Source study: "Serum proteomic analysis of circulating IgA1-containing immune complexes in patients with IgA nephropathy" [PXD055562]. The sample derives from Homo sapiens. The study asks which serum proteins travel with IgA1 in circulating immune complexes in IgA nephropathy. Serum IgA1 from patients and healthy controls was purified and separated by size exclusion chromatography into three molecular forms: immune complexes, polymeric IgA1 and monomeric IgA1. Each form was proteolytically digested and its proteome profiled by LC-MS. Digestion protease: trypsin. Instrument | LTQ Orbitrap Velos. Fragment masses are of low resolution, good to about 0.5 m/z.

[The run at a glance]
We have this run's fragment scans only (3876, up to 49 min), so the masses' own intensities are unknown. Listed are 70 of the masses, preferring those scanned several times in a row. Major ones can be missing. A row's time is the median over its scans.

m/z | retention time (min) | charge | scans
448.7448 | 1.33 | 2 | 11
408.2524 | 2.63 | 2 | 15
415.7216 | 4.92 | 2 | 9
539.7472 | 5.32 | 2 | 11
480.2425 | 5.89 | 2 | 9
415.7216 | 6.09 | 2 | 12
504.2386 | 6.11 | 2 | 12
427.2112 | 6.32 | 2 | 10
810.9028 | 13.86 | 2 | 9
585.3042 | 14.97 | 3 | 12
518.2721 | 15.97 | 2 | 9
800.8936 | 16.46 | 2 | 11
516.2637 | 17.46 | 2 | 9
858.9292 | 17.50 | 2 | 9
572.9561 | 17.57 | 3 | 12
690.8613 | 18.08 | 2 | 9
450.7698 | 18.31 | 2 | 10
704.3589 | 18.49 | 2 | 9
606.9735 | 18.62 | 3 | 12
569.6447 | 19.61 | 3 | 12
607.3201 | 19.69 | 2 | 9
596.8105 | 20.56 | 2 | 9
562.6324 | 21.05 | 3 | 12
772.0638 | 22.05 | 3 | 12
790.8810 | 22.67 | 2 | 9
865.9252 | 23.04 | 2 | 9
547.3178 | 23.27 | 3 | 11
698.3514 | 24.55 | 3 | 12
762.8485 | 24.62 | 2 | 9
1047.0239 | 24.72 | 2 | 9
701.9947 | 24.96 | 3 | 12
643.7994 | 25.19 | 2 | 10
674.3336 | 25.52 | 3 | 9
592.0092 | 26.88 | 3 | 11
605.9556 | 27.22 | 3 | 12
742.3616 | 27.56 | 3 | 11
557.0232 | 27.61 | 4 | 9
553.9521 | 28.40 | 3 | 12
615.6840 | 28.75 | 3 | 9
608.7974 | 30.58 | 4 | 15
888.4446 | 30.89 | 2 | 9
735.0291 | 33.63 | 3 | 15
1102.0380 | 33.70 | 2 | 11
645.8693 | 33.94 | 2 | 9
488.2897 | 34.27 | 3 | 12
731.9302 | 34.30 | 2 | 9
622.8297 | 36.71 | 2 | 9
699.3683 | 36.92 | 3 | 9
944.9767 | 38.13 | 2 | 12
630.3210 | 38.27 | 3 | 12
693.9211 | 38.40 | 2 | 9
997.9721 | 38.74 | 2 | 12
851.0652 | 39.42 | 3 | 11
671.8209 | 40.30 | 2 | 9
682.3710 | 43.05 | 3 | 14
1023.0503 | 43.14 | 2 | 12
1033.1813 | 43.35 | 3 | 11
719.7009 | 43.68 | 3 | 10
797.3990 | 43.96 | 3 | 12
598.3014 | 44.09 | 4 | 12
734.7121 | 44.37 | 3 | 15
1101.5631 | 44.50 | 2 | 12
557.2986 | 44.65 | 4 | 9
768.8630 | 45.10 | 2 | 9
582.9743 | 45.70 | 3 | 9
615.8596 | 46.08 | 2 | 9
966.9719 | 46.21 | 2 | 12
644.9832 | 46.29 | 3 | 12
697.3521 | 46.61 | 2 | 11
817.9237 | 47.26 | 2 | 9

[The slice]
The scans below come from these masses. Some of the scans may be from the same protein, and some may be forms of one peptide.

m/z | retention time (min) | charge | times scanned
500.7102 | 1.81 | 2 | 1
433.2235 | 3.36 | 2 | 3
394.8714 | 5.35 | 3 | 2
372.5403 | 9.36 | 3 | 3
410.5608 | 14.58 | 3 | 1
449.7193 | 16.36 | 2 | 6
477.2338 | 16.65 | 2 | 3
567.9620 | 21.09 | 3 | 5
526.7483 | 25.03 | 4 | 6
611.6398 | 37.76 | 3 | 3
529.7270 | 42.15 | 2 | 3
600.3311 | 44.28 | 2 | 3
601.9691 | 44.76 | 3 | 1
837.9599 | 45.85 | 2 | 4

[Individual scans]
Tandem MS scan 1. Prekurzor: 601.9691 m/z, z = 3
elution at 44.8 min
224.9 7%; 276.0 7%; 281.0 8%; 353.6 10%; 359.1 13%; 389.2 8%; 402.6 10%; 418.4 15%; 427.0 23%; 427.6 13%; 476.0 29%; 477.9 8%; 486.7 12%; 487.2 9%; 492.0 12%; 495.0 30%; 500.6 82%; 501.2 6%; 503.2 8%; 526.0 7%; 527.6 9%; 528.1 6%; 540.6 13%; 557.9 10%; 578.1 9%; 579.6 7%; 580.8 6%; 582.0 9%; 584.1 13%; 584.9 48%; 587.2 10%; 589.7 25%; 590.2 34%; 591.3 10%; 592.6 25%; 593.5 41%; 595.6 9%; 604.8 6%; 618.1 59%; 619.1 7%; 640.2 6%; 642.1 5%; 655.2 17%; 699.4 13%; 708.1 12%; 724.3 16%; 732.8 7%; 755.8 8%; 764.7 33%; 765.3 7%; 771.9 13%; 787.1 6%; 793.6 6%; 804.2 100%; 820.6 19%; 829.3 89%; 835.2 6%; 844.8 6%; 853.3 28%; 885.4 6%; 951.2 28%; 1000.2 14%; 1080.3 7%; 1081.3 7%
Call: QLGPVTQEFWDNLEK
Reliability: very strong
Other possibilities: none
Fragment annotation:
ion	m/z
y6	804.2
b14^2+	829.3
b9^2+	500.6
y5	618.1
b10-H2O^2+	584.9
b10^2+	593.5
b13^2+	764.7
b5	495.0
y7^2+	476.0
b8	853.3
y7	951.2
b8^2+	427.0
y10^2+	655.2
b7	724.3
b9	1000.2
b12-H2O^2+	699.4
y8^2+	540.6
b12^2+	708.1
b7-H2O^2+	353.6
y6^2+	402.6
b6-H2O	578.1
y3	389.2
b13-H2O^2+	755.8
y4	503.2
b3-H2O	281.0
y8	1080.3
y5 M+1	619.1
b2-NH3	224.9
y2	276.0
y9^2+	604.8
y6-NH3	787.1
b8-H2O	835.2
b11-H2O^2+	642.1

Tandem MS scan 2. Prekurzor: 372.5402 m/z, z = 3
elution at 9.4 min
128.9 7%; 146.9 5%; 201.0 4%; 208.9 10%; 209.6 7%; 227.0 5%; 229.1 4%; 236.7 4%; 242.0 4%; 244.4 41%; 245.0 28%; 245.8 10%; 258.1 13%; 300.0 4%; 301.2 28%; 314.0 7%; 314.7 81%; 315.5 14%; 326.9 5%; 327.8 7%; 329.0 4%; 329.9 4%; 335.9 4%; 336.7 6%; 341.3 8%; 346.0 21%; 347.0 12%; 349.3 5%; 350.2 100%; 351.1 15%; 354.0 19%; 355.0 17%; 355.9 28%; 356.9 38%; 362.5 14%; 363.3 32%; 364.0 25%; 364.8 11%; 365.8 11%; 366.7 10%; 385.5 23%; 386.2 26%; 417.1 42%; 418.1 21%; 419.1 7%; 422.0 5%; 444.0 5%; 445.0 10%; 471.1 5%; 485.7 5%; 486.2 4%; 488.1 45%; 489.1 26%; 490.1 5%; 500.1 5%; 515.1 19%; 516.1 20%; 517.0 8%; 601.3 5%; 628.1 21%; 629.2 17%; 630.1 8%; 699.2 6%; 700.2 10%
Call: STQKSPATAPK
Reliability: very weak
Other possibilities: none
Fragment annotation:
ion	m/z
y5^2+ or y2	244.4
y10^2+	515.1
y4^2+	208.9

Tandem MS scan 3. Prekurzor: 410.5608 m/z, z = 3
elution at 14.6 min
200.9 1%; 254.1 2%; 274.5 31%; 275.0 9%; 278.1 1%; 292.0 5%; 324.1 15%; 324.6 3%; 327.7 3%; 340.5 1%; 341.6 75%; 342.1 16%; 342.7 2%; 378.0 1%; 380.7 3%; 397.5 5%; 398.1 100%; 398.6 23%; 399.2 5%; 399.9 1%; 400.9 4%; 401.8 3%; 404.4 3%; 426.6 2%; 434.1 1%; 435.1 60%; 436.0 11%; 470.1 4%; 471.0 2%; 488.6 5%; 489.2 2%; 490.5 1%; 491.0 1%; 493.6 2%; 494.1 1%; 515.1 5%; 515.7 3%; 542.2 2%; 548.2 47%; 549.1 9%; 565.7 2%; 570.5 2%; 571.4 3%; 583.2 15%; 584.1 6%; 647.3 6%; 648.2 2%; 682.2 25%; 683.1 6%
Call: RPSEIVIGQCK
Reliability: very strong
Other possibilities: none
Fragment annotation:
ion	m/z
b7^2+	398.1
b6^2+	341.6
y4	435.1
y5	548.2
y5^2+	274.5
b6	682.2
b5	583.2
y6^2+ or b3-NH3	324.1
y4 M+1	436.0
y5 M+1	549.1
b6 M+1	683.1
y6	647.3
b5 M+1	584.1
y9^2+	488.6
b5^2+	292.0
b4	470.1
y7^2+	380.7
b2	254.1
b8^2+	426.6
y6 M+1	648.2
b4 M+1	471.0

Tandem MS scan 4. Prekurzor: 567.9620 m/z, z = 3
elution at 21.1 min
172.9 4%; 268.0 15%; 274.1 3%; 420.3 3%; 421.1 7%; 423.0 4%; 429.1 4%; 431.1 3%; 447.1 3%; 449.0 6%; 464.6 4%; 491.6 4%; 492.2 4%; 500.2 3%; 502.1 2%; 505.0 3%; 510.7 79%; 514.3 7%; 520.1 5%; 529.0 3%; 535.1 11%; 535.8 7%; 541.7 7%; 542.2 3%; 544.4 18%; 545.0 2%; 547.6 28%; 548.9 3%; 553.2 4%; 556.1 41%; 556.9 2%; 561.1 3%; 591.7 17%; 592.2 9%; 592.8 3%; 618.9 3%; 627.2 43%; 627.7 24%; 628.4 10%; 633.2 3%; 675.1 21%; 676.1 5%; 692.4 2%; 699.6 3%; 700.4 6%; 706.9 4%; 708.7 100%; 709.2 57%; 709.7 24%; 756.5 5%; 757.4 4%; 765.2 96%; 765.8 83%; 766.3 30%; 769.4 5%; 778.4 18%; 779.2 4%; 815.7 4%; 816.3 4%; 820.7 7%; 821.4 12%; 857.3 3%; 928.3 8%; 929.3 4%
Call: ATLYALSHAVNNYHK
Reliability: very strong
Other possibilities: none
Fragment annotation:
ion	m/z
y12^2+	708.7
y13^2+	765.2
y13^3+	510.7
y11^2+	627.2
y5	675.1
y14^3+ or y4-NH3	544.4
b14^2+	778.4
y10^2+	591.7
b3-H2O	268.0
y9^2+	535.1
b9	928.3
b10^2+	514.3
y5 M+1	676.1
b5	520.1
b9 M+1	929.3
b6	633.2
y3	447.1

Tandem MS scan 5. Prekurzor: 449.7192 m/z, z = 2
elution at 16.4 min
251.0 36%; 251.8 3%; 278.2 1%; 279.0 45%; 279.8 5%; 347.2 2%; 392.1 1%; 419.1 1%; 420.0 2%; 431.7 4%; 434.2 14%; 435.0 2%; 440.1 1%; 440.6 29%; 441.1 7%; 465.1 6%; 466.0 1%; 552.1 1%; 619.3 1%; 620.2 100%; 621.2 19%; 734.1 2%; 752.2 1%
Call: DYWSTVK
Reliability: very strong
Other possibilities: none
Fragment annotation:
ion	m/z
y5	620.2
b2	279.0
a2	251.0
p-H2O^2+	440.6
y5 M+1	621.2
y4	434.2
b3	465.1
y4 M+1	435.0
b6-H2O	734.1
y3	347.2
b6	752.2
b4	552.1
b3 M+1	466.0

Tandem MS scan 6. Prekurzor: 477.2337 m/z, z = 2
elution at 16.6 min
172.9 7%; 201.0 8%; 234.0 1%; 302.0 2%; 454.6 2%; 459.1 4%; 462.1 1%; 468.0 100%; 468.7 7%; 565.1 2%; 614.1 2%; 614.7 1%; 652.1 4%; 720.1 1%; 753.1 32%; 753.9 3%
Call: SLTSCLDSK
Reliability: very strong
Other possibilities: none
Fragment annotation:
ion	m/z
p-H2O^2+	468.0
y7	753.1
b2	201.0
a2	172.9
y6	652.1
b3	302.0
y5	565.1
b7	720.1
y2	234.0
y4	462.1

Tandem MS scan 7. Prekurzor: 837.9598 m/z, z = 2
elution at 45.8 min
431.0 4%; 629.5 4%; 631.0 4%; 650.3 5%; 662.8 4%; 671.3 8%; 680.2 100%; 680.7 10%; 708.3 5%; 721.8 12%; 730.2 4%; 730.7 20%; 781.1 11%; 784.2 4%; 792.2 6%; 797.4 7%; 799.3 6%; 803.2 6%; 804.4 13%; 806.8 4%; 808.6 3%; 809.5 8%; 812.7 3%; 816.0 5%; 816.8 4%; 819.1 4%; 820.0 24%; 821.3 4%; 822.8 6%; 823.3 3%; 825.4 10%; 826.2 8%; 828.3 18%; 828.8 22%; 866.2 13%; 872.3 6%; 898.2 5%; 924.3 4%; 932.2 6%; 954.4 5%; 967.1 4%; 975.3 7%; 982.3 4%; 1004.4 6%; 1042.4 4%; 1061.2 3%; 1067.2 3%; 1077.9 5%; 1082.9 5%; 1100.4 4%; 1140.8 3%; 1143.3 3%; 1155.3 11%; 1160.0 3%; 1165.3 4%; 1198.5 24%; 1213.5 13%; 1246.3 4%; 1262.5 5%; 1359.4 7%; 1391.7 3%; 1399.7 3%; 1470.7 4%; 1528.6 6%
Call: ITTPPLKDFSLWEK
Reliability: very strong
Other possibilities: none
Fragment annotation:
ion	m/z
y11^2+	680.2
p-H2O^2+	828.8
y12^2+	730.7
b11	1213.5
b8	866.2
y12-H2O^2+	721.8
y13^2+	781.1
y6-NH3	792.2
b13	1528.6
y10	1262.5
b10	1100.4
y7	924.3
y9	1165.3
b12	1399.7

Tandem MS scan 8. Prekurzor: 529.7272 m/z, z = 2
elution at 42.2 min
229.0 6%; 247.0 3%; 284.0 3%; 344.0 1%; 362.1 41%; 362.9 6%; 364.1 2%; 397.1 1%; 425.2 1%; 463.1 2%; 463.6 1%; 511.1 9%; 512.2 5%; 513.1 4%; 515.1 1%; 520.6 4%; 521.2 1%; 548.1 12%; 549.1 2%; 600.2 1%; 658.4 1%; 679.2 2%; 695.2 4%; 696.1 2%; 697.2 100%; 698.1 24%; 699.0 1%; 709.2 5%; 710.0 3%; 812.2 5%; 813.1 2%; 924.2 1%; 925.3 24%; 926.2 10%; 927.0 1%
Call: FSEFWDLD
Reliability: very strong
Other possibilities: none
Fragment annotation:
ion	m/z
b5	697.2
y3	362.1
b7	925.3
b5 M+1	698.1
y4	548.1
b7 M+1	926.2
b4	511.1
y2-H2O	229.0
y3 M+1	362.9
b6	812.2
p-H2O^2+	520.6
y5	695.2
y2	247.0
b6 M+1	813.1
y5 M+1	696.1
b5-H2O	679.2
y4 M+1	549.1

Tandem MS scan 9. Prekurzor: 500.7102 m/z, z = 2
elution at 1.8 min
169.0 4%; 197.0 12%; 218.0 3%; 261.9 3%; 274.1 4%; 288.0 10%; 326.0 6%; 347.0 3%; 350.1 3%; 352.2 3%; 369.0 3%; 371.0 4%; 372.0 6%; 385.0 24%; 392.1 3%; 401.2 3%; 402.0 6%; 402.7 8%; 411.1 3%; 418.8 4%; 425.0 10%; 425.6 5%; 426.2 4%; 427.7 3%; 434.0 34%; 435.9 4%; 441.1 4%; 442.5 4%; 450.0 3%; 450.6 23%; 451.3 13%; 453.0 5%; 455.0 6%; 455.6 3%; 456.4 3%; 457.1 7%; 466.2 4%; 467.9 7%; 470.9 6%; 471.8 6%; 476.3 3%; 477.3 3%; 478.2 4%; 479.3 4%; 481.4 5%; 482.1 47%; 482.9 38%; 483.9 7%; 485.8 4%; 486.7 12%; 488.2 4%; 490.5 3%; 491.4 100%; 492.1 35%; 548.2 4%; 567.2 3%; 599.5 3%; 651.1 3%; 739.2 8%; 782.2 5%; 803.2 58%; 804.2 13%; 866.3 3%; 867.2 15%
Call: HLVCNGDQD
Reliability: strong
Other possibilities: none
Fragment annotation:
ion	m/z
p-H2O^2+	491.4
y4	434.0
b8	867.2
a4 or b8-H2O^2+	425.0
b7	739.2
y5	548.2
b3	350.1
y2	261.9
y6	651.1
b5	567.2

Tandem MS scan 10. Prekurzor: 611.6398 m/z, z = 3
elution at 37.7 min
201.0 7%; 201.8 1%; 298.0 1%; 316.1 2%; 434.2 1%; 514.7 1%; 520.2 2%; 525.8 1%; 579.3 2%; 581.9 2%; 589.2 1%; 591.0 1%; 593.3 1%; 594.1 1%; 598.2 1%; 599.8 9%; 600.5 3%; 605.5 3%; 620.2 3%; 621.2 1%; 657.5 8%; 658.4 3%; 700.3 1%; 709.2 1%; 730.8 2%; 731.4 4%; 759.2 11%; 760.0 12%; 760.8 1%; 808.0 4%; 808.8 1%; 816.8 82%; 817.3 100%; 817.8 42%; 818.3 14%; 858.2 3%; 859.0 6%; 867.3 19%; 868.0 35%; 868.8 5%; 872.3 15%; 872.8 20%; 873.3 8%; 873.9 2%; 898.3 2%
Call: VTDGFSSLKDYWSTVK
Reliability: very strong
Other possibilities: none
Fragment annotation:
ion	m/z
y14^2+	817.3
y15^2+	867.3
y13^2+	759.2
y11^2+	657.5
b2	201.0
y14-H2O^2+	808.0
y5	620.2
y15-H2O^2+	858.2
y7	898.3
y5 M+1	621.2

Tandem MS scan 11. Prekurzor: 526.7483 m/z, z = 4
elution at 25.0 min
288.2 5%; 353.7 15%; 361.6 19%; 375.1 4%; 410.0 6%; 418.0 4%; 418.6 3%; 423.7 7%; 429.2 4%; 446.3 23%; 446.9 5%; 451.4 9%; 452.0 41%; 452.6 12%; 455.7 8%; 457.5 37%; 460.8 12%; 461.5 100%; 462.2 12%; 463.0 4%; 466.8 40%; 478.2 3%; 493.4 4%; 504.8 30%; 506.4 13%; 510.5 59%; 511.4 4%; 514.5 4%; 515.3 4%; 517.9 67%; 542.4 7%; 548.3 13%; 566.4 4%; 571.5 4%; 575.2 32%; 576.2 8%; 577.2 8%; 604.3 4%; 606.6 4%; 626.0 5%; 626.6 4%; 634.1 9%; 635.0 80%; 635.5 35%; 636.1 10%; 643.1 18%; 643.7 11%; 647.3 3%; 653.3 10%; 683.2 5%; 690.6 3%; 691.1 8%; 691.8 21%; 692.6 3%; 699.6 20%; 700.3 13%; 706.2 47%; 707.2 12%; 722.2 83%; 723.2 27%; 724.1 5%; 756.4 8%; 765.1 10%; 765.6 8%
Call: DDKHEQDMVNGIM[Oxidation]LSVEK
Reliability: weak
Other possibilities: DDKHEQDM[Oxidation]VNGIMLSVEK (very weak)
Fragment annotation for the first candidate:
ion	m/z
b12^3+	461.5
y6	722.2
b11^2+	635.0
b13^3+	510.5
y5	575.2
y6 M+1	723.2
b12^2+	691.8
y6^2+	361.6
b14^3+	548.3
y4	462.2
b13^2+	765.1
y5 M+1	576.2
y4 M+1	463.0
y3	375.1

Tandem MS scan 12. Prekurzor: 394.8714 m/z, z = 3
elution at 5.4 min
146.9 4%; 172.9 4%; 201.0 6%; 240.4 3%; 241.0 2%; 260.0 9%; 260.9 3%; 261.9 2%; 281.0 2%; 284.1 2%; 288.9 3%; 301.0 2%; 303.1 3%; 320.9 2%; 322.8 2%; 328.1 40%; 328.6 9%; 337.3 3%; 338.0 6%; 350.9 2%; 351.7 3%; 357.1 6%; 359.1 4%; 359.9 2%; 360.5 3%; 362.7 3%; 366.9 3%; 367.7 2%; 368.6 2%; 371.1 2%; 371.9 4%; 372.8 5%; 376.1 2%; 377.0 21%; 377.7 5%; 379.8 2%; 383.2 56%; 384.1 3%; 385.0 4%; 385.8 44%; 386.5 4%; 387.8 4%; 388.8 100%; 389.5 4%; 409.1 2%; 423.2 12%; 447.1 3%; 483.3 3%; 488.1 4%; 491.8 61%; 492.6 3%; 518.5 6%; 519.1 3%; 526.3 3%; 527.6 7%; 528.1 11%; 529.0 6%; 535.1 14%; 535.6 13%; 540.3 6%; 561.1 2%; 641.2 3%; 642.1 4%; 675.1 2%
Call: LSHAVNNYHK
Reliability: very strong
Other possibilities: none
Fragment annotation:
ion	m/z
p-H2O^3+	388.8
y8^2+	491.8
y8^3+	328.1
y9^2+	535.1
y7^2+	423.2
y2	284.1

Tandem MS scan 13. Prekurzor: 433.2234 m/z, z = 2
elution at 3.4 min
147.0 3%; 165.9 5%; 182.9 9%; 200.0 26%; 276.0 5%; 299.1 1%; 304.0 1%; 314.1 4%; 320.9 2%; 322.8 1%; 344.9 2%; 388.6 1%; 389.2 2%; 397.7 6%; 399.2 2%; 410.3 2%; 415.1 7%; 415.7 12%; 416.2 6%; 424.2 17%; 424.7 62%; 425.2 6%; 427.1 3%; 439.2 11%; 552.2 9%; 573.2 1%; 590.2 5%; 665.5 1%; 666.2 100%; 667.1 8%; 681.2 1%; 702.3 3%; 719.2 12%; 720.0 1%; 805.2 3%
Call: LANQYEK
Reliability: very strong
Other possibilities: none
Fragment annotation:
ion	m/z
p-H2O^2+	424.2
b6	719.2
y3	439.2
y2	276.0
b5	590.2
b4	427.1
y1	147.0
b6-NH3	702.3
b6 M+1	720.0
b3	299.1

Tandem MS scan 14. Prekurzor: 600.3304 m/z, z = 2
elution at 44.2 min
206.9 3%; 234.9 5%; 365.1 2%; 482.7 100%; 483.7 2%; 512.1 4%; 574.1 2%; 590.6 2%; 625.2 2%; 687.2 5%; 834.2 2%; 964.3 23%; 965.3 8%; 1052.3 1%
Call: IFNSILM[Oxidation]FKA
Reliability: moderate
Other possibilities: none
Fragment annotation:
ion	m/z
b8-H2O	964.3
b8-H2O M+1	965.3
y4	512.1
y5	625.2
y3	365.1

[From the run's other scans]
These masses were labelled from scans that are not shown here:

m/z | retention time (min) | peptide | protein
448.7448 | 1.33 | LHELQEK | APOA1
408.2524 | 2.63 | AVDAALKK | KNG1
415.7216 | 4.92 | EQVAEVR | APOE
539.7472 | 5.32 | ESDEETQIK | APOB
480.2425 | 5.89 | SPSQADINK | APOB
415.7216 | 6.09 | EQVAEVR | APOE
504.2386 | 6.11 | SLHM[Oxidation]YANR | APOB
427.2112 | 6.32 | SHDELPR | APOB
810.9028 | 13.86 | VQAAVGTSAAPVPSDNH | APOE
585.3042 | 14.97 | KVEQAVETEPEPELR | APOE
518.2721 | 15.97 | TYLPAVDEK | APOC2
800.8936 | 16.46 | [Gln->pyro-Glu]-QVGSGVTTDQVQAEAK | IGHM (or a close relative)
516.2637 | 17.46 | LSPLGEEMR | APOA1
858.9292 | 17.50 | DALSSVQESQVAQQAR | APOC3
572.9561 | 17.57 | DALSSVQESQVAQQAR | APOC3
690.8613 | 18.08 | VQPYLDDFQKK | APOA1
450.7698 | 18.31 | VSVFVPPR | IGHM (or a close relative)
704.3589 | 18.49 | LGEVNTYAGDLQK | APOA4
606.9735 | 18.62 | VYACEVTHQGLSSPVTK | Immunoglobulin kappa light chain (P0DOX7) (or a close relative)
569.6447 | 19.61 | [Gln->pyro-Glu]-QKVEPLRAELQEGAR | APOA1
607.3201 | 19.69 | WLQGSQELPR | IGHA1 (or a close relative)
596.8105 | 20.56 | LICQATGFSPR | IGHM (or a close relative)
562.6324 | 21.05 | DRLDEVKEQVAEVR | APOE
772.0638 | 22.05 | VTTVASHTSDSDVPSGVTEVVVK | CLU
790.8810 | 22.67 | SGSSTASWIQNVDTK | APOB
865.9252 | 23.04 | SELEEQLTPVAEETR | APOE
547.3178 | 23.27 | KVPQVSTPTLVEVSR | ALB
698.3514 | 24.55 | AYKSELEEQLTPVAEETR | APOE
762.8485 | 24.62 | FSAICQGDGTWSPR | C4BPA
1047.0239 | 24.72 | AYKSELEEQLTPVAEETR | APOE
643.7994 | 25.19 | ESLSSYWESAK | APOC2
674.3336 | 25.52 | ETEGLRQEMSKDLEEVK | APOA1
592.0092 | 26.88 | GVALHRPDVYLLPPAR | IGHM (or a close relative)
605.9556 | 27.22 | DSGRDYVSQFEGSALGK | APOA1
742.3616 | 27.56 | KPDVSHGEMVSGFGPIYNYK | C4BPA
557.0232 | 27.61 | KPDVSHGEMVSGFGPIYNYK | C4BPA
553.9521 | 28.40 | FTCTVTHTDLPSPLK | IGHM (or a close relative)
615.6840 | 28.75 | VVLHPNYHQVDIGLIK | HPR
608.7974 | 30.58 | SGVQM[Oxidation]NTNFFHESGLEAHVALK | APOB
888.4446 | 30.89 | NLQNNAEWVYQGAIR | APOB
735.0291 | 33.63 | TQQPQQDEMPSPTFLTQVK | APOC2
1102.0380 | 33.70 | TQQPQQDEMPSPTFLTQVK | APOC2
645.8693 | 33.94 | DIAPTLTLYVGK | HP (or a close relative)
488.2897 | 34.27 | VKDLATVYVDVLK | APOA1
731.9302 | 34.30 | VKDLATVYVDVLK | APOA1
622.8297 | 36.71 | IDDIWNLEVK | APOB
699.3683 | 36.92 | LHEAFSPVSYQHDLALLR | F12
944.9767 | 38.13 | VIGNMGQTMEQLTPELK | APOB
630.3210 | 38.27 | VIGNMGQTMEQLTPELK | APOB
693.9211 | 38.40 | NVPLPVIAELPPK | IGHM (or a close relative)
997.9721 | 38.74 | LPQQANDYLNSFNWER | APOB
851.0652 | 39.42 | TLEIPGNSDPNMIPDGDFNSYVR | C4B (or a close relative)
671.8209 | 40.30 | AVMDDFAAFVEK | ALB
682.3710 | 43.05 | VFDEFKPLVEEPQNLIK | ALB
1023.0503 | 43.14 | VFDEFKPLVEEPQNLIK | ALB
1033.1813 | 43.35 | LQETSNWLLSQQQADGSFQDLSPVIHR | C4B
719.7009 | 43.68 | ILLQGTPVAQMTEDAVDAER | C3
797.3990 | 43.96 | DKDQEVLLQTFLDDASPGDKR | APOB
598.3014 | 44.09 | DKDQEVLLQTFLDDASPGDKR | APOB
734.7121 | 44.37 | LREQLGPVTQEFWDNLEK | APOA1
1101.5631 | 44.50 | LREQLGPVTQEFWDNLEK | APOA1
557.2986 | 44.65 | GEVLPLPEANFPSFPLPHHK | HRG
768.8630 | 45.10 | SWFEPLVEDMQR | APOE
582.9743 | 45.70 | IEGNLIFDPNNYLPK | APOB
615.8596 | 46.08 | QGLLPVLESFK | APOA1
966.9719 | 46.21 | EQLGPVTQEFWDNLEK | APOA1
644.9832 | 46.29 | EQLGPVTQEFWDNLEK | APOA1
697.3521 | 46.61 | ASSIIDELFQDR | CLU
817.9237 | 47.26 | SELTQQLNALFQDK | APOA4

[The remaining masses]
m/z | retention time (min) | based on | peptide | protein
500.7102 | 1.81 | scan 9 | HLVCNGDQD | C8A
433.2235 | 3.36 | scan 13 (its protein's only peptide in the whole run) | LANQYEK | SOWAHB (rests on one peptide)
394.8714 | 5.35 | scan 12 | LSHAVNNYHK | APOB
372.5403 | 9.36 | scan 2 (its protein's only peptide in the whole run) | STQKSPATAPK (only a guess) | ARHGAP1, if the peptide is right (rests on one peptide)
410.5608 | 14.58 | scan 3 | RPSEIVIGQCK | HRG
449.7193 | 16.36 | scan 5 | DYWSTVK | APOC3
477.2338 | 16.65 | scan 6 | SLTSCLDSK | APOM
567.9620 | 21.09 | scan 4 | ATLYALSHAVNNYHK | APOB
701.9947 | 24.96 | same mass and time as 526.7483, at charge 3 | DDKHEQDMVNGIM[Oxidation]LSVEK (site uncertain) | APOB
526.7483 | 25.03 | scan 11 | DDKHEQDMVNGIM[Oxidation]LSVEK (site uncertain) | APOB
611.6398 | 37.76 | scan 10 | VTDGFSSLKDYWSTVK | APOC3
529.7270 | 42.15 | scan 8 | FSEFWDLD | APOC3
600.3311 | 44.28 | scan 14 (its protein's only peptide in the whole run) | IFNSILM[Oxidation]FKA (uncertain) | L3MBTL3, if the peptide is right (rests on one peptide)
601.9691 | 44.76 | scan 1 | QLGPVTQEFWDNLEK | APOA1
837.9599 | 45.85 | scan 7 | ITTPPLKDFSLWEK | APOB

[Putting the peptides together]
- Scans 4, 7, 11 and 12: 4 peptides of Apolipoprotein B-100 (APOB, P04114). These scans cover residues 440-454, 743-760 and 3142-3155 of its 4563 residues.
- Scans 5, 8 and 10: 3 peptides of Apolipoprotein C-III (APOC3, P02656). These scans cover residues 63-78 and 81-88 of its 99 residues.